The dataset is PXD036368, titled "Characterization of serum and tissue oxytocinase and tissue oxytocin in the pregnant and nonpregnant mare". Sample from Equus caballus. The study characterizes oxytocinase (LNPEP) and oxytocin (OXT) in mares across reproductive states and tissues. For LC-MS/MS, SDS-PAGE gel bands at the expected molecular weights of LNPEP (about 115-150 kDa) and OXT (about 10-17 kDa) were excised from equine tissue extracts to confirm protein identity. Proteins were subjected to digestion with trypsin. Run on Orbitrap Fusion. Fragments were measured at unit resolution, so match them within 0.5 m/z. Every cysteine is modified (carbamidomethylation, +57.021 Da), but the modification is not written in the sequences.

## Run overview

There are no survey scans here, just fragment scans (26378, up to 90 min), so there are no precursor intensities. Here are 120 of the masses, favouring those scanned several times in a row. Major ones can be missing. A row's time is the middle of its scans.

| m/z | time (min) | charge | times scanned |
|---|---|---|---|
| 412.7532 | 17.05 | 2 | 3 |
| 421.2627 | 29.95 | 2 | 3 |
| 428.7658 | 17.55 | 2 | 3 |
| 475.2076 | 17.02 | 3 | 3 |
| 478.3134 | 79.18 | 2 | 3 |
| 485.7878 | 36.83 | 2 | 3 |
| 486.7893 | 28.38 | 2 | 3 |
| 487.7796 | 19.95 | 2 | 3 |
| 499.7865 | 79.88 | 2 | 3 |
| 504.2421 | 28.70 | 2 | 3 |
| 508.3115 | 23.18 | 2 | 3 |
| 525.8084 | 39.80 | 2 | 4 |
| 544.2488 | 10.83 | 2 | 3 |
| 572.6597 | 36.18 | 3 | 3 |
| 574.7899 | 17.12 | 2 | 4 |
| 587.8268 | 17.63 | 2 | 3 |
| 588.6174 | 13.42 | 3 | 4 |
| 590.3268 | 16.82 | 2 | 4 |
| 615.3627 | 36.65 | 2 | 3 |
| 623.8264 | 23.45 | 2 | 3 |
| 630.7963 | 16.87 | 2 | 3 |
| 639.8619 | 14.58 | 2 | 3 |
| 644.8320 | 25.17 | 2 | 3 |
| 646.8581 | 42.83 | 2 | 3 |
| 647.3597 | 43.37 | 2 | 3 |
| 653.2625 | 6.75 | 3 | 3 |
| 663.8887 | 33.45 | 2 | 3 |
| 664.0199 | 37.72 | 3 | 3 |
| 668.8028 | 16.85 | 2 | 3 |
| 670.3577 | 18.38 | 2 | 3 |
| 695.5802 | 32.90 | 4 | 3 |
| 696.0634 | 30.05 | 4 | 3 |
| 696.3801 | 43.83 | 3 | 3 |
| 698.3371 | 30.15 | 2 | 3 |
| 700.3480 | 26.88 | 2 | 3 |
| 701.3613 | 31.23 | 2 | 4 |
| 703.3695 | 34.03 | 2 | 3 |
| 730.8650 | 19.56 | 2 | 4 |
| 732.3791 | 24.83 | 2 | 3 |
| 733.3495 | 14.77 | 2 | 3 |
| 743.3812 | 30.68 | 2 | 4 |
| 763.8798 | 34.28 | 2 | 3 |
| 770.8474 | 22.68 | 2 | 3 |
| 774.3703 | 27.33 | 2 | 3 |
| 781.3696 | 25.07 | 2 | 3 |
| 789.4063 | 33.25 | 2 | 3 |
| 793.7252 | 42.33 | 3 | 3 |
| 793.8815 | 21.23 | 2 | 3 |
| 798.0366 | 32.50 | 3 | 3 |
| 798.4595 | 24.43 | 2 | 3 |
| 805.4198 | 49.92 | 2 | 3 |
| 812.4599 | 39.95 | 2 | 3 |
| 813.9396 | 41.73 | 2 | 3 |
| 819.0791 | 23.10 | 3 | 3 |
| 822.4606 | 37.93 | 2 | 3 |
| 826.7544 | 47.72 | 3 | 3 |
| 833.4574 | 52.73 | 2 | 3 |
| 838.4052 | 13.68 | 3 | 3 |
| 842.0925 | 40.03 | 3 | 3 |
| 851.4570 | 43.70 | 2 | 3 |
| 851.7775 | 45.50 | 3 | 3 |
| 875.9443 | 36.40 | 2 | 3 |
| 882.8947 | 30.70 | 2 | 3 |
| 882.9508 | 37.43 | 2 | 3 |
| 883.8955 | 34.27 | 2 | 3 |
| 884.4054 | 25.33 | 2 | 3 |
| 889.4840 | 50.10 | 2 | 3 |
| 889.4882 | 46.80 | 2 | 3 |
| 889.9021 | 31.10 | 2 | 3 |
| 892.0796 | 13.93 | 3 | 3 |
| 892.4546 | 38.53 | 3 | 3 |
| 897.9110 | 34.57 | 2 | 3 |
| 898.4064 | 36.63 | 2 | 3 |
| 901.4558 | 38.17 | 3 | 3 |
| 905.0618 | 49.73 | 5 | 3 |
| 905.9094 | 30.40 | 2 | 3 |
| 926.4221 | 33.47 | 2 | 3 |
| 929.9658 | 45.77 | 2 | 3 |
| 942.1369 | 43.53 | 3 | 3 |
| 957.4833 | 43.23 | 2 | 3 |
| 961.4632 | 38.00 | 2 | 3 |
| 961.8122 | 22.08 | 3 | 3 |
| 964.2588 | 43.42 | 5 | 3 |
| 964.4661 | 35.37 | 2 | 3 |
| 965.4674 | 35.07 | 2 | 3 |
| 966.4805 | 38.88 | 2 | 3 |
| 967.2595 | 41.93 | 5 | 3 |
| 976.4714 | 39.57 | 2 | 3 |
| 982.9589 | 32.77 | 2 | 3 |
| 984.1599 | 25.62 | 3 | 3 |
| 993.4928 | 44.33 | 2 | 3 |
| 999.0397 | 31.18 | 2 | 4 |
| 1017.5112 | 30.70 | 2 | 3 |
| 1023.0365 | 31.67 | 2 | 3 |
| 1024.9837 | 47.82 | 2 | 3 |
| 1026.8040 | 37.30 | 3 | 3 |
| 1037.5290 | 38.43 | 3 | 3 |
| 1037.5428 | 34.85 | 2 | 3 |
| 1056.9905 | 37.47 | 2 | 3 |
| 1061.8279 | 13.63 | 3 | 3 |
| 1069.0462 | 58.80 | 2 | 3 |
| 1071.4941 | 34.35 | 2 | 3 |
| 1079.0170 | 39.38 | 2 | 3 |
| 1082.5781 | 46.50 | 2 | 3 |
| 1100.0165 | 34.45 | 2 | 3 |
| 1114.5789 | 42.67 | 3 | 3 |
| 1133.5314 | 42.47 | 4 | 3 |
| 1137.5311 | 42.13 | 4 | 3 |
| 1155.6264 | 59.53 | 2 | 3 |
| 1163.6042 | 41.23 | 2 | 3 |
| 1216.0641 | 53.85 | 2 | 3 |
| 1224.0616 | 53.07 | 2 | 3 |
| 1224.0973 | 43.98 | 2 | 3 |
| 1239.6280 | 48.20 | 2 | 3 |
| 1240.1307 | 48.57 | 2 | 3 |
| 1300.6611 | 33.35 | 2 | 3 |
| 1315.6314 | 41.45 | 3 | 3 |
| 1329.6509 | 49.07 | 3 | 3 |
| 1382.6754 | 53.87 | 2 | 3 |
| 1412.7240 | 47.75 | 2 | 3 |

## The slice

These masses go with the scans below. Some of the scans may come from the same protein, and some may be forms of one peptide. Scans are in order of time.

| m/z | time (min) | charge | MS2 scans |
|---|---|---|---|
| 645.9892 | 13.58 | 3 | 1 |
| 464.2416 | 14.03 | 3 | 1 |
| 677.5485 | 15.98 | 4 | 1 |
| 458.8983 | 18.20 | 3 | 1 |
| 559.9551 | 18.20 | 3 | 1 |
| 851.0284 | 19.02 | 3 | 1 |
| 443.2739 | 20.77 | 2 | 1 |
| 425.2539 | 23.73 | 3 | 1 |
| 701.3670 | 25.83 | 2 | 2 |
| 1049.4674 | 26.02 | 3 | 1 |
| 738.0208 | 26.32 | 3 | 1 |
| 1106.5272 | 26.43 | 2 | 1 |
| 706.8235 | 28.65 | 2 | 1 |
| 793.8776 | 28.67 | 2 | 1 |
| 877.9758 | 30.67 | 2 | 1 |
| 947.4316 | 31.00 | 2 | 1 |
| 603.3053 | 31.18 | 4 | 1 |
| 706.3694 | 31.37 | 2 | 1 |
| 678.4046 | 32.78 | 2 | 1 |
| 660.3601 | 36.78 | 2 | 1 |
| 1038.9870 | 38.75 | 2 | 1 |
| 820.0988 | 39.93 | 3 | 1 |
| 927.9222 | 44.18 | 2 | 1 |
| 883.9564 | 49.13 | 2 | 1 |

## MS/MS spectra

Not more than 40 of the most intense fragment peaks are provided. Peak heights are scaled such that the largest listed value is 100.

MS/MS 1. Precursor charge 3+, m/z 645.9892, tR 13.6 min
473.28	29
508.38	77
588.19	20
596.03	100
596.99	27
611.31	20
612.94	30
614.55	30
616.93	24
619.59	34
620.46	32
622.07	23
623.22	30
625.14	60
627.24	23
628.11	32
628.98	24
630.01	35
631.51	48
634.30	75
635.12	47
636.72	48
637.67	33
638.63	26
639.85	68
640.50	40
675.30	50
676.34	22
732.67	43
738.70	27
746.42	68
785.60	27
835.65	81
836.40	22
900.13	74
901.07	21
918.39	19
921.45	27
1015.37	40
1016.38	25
Call: HEVLKAENPGDASDLQGR [0.99]
From: Periplakin (PPL, F7DK11)
Ion assignments: 473.28 (y4); 508.38 (y10²⁺); 588.19 (y5); 596.03 (b11²⁺); 630.01 (y12²⁺); 631.51 (b12²⁺); 675.30 (y6); 676.34 (y6 M+1); 732.67 (b14²⁺); 746.42 (y7); 835.65 (y16²⁺); 900.13 (y17²⁺); 918.39 (y9); 921.45 (b8); 1015.37 (y10); 1016.38 (y10 M+1)

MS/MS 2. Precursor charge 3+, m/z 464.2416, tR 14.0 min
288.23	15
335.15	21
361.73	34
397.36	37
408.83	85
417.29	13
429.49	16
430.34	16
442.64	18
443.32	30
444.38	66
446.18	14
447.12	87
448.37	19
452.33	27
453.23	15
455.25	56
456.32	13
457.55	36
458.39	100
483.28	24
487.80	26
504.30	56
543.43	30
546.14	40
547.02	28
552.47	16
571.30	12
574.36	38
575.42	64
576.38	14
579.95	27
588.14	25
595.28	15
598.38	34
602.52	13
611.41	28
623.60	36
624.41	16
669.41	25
Call: RQELAAM[Oxidation]ASELR [0.99]
From: Periplakin (PPL, F7DK11)
Ion assignments: 288.23 (y2); 335.15 (b6²⁺); 361.73 (y6²⁺); 397.36 (y7²⁺); 408.83 (b7²⁺); 417.29 (y3); 444.38 (b8²⁺); 458.39 (prec-H2O³⁺); 487.80 (b9²⁺); 504.30 (y4); 552.47 (b10²⁺); 575.42 (y5); 576.38 (y5 M+1); 598.38 (b5); 669.41 (b6)

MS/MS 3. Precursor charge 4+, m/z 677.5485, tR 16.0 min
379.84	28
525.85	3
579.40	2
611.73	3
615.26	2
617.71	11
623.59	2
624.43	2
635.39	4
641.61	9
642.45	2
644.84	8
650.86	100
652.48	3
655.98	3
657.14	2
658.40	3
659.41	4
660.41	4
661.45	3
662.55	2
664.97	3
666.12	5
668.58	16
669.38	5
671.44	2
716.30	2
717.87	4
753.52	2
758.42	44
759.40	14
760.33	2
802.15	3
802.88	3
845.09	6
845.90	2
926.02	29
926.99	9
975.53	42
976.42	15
Call: REPQTHAETPDGDADDDVPEEVER [0.90]
From: Tubulin-specific chaperone D (TBCD, A0A9L0T322)
Ion assignments: 379.84 (y6²⁺); 617.71 (b17³⁺); 650.86 (b18³⁺); 660.41 (b12²⁺); 717.87 (b13²⁺); 753.52 (b14²⁺); 758.42 (y6); 759.40 (y6 M+1); 926.02 (b17²⁺); 975.53 (b18²⁺)

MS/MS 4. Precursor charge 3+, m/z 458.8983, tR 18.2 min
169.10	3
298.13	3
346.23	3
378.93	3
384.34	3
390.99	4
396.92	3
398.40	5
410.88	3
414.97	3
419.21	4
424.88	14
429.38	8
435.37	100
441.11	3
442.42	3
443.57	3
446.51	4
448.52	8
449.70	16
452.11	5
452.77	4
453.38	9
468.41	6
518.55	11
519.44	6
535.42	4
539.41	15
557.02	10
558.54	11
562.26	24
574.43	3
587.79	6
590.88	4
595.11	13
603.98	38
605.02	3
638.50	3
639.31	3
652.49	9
Call: APEYSATHVFPR [0.99]
From: Tubulin-specific chaperone D (TBCD, A0A9L0T322)
Ion assignments: 169.10 (b2); 298.13 (b3); 378.93 (y6²⁺); 419.21 (y3); 429.38 (b8²⁺); 435.37 (y11³⁺); 518.55 (y4); 539.41 (y9²⁺); 603.98 (y10²⁺); 652.49 (y11²⁺)

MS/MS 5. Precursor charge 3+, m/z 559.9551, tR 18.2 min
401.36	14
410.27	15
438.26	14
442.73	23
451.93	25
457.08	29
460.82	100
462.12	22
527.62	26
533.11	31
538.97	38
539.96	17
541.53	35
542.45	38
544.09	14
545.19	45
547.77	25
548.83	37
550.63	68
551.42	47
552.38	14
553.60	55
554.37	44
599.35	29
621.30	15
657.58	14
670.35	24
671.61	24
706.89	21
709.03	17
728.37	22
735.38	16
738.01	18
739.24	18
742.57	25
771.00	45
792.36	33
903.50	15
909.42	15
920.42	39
Call: HGAVLACAEVAHSLSR [0.99]
From: Tubulin-specific chaperone D (TBCD, A0A9L0T322)
Ion assignments: 462.12 (y4); 599.35 (y5); 657.58 (y12²⁺); 670.35 (y6); 706.89 (y13²⁺); 709.03 (b14²⁺); 742.57 (y14²⁺); 771.00 (y15²⁺); 909.42 (b9)

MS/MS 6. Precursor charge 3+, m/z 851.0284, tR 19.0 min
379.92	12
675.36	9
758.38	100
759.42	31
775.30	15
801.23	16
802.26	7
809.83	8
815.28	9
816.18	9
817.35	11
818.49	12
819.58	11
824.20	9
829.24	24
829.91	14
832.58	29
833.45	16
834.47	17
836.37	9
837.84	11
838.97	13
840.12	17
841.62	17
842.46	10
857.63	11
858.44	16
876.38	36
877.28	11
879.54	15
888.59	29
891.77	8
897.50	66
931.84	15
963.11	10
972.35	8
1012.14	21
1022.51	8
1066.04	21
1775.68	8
Relative to scan 3, the neutral mass is about 156.10 Da lighter. Recurring here: scan 3's y6 and y6²⁺. Shifted by that mass, divided by the ion's charge: scan 3's b14²⁺ to 675.36 (b13²⁺ here), b18²⁺ to 897.50 (b17²⁺ here).
Call: EPQTHAETPDGDADDDVPEEVER [0.90]
From: Tubulin-specific chaperone D (TBCD, A0A9L0T322)
Ion assignments: 379.92 (y6²⁺); 675.36 (b13²⁺); 758.38 (y6); 759.42 (y6 M+1); 775.30 (b7-H2O); 829.24 (y15²⁺); 838.97 (b16-H2O²⁺); 857.63 (y7); 876.38 (b8-H2O); 877.28 (b8-H2O M+1); 888.59 (b17-H2O²⁺); 897.50 (b17²⁺); 972.35 (y8); 1066.04 (b20-H2O²⁺); 1775.68 (b17-H2O)

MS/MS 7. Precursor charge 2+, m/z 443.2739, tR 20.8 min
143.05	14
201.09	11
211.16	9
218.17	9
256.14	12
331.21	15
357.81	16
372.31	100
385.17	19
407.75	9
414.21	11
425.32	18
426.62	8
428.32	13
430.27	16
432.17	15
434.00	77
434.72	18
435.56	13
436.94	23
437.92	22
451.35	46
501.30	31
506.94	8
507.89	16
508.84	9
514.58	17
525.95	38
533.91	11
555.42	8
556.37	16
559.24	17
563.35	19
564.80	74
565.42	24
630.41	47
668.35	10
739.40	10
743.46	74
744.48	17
Call: AALEAVLAK [0.99]
From: L-fucose kinase (FCSK, A0A9L0RJQ5)
Ion assignments: 143.05 (b2); 201.09 (y2-NH3); 218.17 (y2); 256.14 (b3); 331.21 (y3); 372.31 (y7²⁺); 385.17 (b4); 407.75 (y8²⁺); 430.27 (y4); 434.00 (prec-H2O²⁺); 501.30 (y5); 555.42 (b6); 630.41 (y6); 668.35 (b7); 739.40 (b8); 743.46 (y7); 744.48 (y7 M+1)

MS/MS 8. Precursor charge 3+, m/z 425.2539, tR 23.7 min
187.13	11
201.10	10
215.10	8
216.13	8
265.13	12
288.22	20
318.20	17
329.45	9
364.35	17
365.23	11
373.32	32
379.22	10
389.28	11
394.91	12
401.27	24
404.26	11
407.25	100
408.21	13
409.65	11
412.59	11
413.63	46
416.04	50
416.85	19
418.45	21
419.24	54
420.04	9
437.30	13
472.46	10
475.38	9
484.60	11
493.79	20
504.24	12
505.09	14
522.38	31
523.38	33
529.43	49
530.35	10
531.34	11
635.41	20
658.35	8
Call: SKLSLSEQLLR [0.99]
From: L-fucose kinase (FCSK, A0A9L0RJQ5)
Ion assignments: 265.13 (b5²⁺ or y4²⁺); 288.22 (y2); 364.35 (b7-H2O²⁺ or y6-H2O²⁺); 373.32 (y6²⁺ or b7²⁺); 401.27 (y3); 416.04 (b4); 416.85 (b4 M+1); 419.24 (prec-H2O³⁺); 437.30 (b8²⁺); 493.79 (b9²⁺); 529.43 (y4 or b5); 658.35 (y5)

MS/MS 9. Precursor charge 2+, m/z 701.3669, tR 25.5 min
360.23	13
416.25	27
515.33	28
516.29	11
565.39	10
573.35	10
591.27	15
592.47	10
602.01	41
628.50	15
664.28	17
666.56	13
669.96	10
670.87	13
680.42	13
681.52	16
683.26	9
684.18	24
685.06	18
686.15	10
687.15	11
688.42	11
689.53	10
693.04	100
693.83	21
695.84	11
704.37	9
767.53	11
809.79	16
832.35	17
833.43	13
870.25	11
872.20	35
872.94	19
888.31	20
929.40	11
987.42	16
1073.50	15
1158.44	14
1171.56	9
Call: SLAANLQLCAQGR [0.90]
From: Tubulin-specific chaperone D (TBCD, A0A9L0T322)
Ion assignments: 360.23 (y3); 573.35 (y5-H2O); 591.27 (y5); 680.42 (b7-H2O); 704.37 (y6); 832.35 (y7)

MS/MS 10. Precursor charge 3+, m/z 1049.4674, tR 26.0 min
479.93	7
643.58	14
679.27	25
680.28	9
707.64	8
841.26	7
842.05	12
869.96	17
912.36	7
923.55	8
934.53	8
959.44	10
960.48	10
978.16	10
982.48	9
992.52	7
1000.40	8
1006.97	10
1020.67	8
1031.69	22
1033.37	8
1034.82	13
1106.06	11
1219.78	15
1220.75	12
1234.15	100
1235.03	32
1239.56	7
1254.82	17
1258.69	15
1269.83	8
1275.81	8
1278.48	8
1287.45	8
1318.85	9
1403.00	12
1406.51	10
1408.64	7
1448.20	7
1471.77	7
Call: unknown

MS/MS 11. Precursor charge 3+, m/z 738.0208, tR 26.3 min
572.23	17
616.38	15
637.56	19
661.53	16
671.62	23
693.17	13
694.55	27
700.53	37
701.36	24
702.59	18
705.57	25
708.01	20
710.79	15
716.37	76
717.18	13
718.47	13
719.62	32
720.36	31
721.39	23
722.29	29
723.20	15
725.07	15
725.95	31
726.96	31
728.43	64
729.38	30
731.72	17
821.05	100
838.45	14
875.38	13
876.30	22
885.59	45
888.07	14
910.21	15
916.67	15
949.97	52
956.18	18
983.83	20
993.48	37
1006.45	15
Call: [Acetyl]-ALSEEPAAGAREDGAEEGALAR [0.90]
From: Tubulin-specific chaperone D (TBCD, A0A9L0T322)
Ion assignments: 572.23 (b5); 616.38 (y6); 637.56 (y12²⁺); 700.53 (y21³⁺); 722.29 (b7-H2O); 723.20 (b7-H2O M+1); 821.05 (y17²⁺); 885.59 (y18²⁺); 949.97 (y19²⁺); 993.48 (y20²⁺)

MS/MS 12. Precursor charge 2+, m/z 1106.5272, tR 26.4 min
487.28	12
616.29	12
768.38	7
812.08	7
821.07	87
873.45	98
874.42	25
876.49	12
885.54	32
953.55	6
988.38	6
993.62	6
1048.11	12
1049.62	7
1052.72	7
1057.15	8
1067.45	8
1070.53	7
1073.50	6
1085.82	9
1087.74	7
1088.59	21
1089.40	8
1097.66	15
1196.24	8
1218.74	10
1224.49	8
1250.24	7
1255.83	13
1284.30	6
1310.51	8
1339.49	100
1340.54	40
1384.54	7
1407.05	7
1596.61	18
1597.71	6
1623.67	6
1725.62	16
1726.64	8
The same neutral mass as scan 11, in a different charge state and at about the same time. The peaks in common include that scan's y6, y17²⁺, y18²⁺ and y20²⁺.
Call: [Acetyl]-ALSEEPAAGAREDGAEEGALAR [0.90]
From: Tubulin-specific chaperone D (TBCD, A0A9L0T322)
Ion assignments: 487.28 (y5); 616.29 (y6); 821.07 (y17²⁺); 873.45 (y9); 874.42 (y9 M+1); 876.49 (y18-H2O²⁺); 885.54 (y18²⁺); 988.38 (y10); 993.62 (y20²⁺); 1067.45 (a11); 1097.66 (prec-H2O²⁺); 1224.49 (b12); 1339.49 (b13); 1340.54 (b13 M+1); 1384.54 (y14-NH3); 1596.61 (b16); 1597.71 (b16 M+1); 1623.67 (y17-NH3); 1725.62 (b17); 1726.64 (b17 M+1)

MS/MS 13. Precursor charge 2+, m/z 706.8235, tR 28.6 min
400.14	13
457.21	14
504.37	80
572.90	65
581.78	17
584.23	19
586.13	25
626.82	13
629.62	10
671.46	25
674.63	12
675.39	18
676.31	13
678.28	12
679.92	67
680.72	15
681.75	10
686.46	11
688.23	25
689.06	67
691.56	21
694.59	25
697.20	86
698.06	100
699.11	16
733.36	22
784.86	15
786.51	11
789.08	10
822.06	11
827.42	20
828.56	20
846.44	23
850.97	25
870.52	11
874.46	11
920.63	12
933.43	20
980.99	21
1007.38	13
Call: YSTQSLFEYM[Oxidation]K [0.99]
From: Tubulin-specific chaperone D (TBCD, A0A9L0T322)
Ion assignments: 457.21 (y3); 572.90 (y9-H2O²⁺); 581.78 (y9²⁺); 586.13 (y4); 698.06 (prec-H2O²⁺); 733.36 (y5); 827.42 (b7); 846.44 (y6); 933.43 (y7)

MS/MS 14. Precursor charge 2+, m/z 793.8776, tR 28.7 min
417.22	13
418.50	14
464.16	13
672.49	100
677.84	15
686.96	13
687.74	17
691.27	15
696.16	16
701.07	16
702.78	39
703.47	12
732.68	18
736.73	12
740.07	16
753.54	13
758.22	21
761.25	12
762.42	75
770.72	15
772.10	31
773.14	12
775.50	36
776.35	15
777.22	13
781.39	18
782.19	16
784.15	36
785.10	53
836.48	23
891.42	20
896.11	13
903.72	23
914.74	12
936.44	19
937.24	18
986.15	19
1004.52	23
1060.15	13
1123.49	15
Call: DQPELLEAQVCER [0.99]
From: Tubulin-specific chaperone D (TBCD, A0A9L0T322)
Ion assignments: 464.16 (y3); 672.49 (y11²⁺); 691.27 (y5); 762.42 (y6); 785.10 (prec-H2O²⁺); 891.42 (y7); 1004.52 (y8); 1123.49 (b10)

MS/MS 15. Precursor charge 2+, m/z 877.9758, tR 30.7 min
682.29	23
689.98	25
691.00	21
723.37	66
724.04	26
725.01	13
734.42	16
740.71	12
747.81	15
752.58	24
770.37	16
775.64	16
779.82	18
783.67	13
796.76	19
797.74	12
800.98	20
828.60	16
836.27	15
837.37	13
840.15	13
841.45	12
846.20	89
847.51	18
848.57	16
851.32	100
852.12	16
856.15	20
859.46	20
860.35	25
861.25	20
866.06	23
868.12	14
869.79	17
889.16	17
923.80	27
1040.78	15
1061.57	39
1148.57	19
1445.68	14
Call: VPLPSLSPTM[Oxidation]QAGTIAR [0.75]
From: Acetyltransferase component of pyruvate dehydrogenase complex (DLAT, A0A9L0TBB9), if the peptide is right
Ion assignments: 723.37 (y14²⁺); 828.60 (y16²⁺); 1061.57 (y10); 1148.57 (y11); 1445.68 (y14)

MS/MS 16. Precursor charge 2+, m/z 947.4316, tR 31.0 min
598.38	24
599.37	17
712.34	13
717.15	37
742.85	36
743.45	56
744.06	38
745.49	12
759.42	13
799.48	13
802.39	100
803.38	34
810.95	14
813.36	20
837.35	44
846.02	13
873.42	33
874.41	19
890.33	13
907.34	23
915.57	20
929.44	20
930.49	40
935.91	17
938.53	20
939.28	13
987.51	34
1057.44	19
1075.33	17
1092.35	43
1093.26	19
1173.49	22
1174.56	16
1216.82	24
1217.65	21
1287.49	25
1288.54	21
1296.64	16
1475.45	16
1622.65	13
Call: SDM[Oxidation]ASVNWNAPSQAFPR [0.99]
From: Tubulin-specific chaperone D (TBCD, A0A9L0T322)
Ion assignments: 802.39 (y7); 803.38 (y7 M+1); 837.35 (y15-H2O²⁺); 873.42 (y8); 874.41 (y8 M+1); 890.33 (b8-NH3); 907.34 (b8); 938.53 (prec-H2O²⁺); 987.51 (y9); 1075.33 (b10-NH3); 1092.35 (b10); 1093.26 (b10 M+1); 1173.49 (y10); 1174.56 (y10 M+1); 1287.49 (y11); 1288.54 (y11 M+1); 1475.45 (b14); 1622.65 (b15)

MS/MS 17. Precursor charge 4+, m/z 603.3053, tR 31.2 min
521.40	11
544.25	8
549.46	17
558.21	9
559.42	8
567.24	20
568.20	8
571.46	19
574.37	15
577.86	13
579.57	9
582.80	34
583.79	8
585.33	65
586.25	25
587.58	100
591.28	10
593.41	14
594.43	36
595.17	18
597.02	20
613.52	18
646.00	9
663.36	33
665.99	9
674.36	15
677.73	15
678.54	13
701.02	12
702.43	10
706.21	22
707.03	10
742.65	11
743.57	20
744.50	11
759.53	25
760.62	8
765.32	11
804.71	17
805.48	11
Call: M[Oxidation]M[Oxidation]EEIVKYEALVVTHESTIR [0.99]
From: Fibrinogen gamma chain (FGG, F6W2Y1)
Ion assignments: 577.86 (y10²⁺); 613.52 (y11²⁺); 663.36 (y17³⁺); 759.53 (y13²⁺); 765.32 (b6)

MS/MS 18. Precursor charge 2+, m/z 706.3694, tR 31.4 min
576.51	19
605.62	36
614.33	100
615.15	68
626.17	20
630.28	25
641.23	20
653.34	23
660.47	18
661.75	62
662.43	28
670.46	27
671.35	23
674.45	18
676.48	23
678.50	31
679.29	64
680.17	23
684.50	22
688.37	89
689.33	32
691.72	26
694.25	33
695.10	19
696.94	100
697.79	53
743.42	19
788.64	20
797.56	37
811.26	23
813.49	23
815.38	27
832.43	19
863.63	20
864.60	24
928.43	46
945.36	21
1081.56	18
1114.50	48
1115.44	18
Call: IAIGEGQQFHLGAA [0.99]
From: Fibrinogen gamma chain (FGG, F6W2Y1)
Ion assignments: 614.33 (y12²⁺); 743.42 (y7); 797.56 (b8); 928.43 (y9); 1081.56 (b10); 1114.50 (y11); 1115.44 (y11 M+1)

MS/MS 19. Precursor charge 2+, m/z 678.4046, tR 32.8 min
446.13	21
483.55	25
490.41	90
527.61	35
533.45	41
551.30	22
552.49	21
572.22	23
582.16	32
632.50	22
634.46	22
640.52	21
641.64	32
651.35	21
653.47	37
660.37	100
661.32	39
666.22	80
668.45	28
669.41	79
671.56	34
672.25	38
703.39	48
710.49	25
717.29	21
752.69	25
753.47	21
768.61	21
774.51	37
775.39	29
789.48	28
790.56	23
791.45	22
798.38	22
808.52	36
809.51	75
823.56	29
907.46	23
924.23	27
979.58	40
Call: LQQVLAGLSAVTR [0.90]
From: Tubulin-specific chaperone D (TBCD, A0A9L0T322)
Ion assignments: 533.45 (y5); 653.47 (b6); 669.41 (prec-H2O²⁺); 703.39 (y7); 710.49 (b7); 774.51 (y8); 823.56 (b8)

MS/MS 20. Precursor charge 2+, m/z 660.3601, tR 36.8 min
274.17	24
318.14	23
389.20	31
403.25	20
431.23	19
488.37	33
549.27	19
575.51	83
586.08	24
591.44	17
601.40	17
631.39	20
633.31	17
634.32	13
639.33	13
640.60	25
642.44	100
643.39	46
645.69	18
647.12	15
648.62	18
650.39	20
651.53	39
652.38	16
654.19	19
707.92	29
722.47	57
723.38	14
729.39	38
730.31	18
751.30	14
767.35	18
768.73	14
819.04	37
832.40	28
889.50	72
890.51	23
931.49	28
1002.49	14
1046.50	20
Call: VAFICAGIVDVR [0.99]
From: L-fucose kinase (FCSK, A0A9L0RJQ5)
Ion assignments: 274.17 (y2); 318.14 (b3); 389.20 (y3); 403.25 (a4); 431.23 (b4); 488.37 (y4); 575.51 (y10²⁺); 601.40 (y5); 651.53 (prec-H2O²⁺); 729.39 (y7); 730.31 (y7 M+1); 832.40 (b8); 889.50 (y8); 890.51 (y8 M+1); 931.49 (b9); 1002.49 (y9); 1046.50 (b10)

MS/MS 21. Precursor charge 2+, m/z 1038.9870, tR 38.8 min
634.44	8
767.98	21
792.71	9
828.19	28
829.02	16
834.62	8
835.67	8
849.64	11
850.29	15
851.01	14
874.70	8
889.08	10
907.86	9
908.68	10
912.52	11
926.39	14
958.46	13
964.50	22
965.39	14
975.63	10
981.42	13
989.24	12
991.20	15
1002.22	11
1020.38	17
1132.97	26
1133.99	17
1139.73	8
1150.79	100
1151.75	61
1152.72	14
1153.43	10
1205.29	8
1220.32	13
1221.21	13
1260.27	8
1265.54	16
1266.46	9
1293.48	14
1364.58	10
Call: AGGSPDEVVCEENVAQIFR [0.60]
From: Tubulin-specific chaperone D (TBCD, A0A9L0T322), if the peptide is right
Ion assignments: 634.44 (y5); 958.46 (y8-H2O); 1265.54 (y10); 1266.46 (y10 M+1); 1364.58 (y11)

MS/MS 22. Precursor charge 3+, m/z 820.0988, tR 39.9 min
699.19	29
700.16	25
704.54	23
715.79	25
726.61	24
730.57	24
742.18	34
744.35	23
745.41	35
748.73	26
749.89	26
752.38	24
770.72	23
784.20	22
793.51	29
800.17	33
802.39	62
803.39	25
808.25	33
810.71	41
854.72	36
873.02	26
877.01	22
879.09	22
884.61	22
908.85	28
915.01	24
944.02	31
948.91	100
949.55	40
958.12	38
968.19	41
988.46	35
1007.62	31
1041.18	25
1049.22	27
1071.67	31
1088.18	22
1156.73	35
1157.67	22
Call: LAVQEDRPVADYLDETVVQGLK [0.90]
From: Tubulin-specific chaperone D (TBCD, A0A9L0T322)
Ion assignments: 744.35 (y7); 793.51 (b14²⁺); 908.85 (b16²⁺); 958.12 (b17²⁺); 988.46 (y9); 1007.62 (b18²⁺); 1071.67 (b19²⁺); 1088.18 (y19²⁺); 1156.73 (b21²⁺)

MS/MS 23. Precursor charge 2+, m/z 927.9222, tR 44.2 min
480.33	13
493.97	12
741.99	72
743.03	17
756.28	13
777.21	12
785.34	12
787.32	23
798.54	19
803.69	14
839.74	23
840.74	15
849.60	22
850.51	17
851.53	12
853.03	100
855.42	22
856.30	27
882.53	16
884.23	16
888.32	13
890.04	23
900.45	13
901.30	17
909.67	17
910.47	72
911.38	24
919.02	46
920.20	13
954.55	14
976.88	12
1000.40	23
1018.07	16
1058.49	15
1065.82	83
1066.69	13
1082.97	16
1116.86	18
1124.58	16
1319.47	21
Call: TGTYLNM[Oxidation]SWSEFFQK [0.90]
From: L-fucose kinase (FCSK, A0A9L0RJQ5)
Ion assignments: 785.34 (y6); 798.54 (y12²⁺); 884.23 (b8); 919.02 (prec-H2O²⁺); 1058.49 (y8); 1319.47 (y10)

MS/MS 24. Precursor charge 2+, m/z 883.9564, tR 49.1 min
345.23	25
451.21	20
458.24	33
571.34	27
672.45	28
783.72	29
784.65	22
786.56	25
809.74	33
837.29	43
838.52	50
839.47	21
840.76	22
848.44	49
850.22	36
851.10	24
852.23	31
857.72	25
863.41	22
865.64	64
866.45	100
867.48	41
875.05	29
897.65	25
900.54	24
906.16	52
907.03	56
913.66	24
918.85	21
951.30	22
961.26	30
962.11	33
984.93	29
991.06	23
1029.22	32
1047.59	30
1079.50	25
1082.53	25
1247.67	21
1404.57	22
Call: EAAM[Oxidation]TSLM[Oxidation]DLTLLLGR [0.99]
From: Tubulin-specific chaperone D (TBCD, A0A9L0T322)
Ion assignments: 345.23 (y3); 451.21 (y8²⁺); 458.24 (y4); 571.34 (y5); 672.45 (y6); 875.05 (prec-H2O²⁺); 900.54 (y8); 1047.59 (y9); 1247.67 (y11); 1404.57 (b13-H2O)

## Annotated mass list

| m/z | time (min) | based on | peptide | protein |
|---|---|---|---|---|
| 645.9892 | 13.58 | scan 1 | HEVLKAENPGDASDLQGR | PPL |
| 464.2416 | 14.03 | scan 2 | RQELAAM[Oxidation]ASELR | PPL |
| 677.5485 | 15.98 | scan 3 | REPQTHAETPDGDADDDVPEEVER | TBCD |
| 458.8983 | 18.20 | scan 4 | APEYSATHVFPR | TBCD |
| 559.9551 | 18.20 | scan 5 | HGAVLACAEVAHSLSR | TBCD |
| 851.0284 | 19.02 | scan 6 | EPQTHAETPDGDADDDVPEEVER | TBCD |
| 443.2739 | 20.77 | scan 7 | AALEAVLAK | FCSK |
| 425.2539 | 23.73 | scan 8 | SKLSLSEQLLR | FCSK |
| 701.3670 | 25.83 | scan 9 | SLAANLQLCAQGR | TBCD |
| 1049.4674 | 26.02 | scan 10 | not assigned | - |
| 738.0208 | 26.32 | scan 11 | [Acetyl]-ALSEEPAAGAREDGAEEGALAR | TBCD |
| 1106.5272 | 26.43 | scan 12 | [Acetyl]-ALSEEPAAGAREDGAEEGALAR | TBCD |
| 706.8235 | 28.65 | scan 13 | YSTQSLFEYM[Oxidation]K | TBCD |
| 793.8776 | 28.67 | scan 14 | DQPELLEAQVCER | TBCD |
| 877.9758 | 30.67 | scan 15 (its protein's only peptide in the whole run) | VPLPSLSPTM[Oxidation]QAGTIAR (uncertain) | DLAT, if the peptide is right (rests on one peptide) |
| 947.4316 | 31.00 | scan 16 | SDM[Oxidation]ASVNWNAPSQAFPR | TBCD |
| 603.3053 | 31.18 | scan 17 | M[Oxidation]M[Oxidation]EEIVKYEALVVTHESTIR | FGG |
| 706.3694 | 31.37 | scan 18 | IAIGEGQQFHLGAA | FGG |
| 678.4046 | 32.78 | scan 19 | LQQVLAGLSAVTR | TBCD |
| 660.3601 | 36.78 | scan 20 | VAFICAGIVDVR | FCSK |
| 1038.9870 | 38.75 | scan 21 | AGGSPDEVVCEENVAQIFR (uncertain) | TBCD, if the peptide is right |
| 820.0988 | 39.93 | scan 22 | LAVQEDRPVADYLDETVVQGLK | TBCD |
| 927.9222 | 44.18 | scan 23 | TGTYLNM[Oxidation]SWSEFFQK | FCSK |
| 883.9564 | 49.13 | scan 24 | EAAM[Oxidation]TSLM[Oxidation]DLTLLLGR | TBCD |

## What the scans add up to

- Scans 1 and 2: 2 peptides of Periplakin (PPL, F7DK11). These scans cover residues 488-505 and 652-663 of its 1756 residues.
- Scans 3, 4, 5, 6, 9, 11, 12, 13, 14, 16, 19, 22 and 24: 12 peptides of Tubulin-specific chaperone D (TBCD, A0A9L0T322). These scans cover residues 2-23, 324-360, 594-605, 619-656, 791-803, 874-902, 953-969 and 1001-1011 of its 1330 residues. Scan 21 may belong here too.
- Scans 7, 8, 20 and 23: 4 peptides of L-fucose kinase (FCSK, A0A9L0RJQ5). These scans cover residues 492-506, 839-861 and 1082-1090 of its 1120 residues.
- Scans 17 and 18: 2 peptides of Fibrinogen gamma chain (FGG, F6W2Y1). These scans cover residues 115-134 and 425-438 of its 444 residues.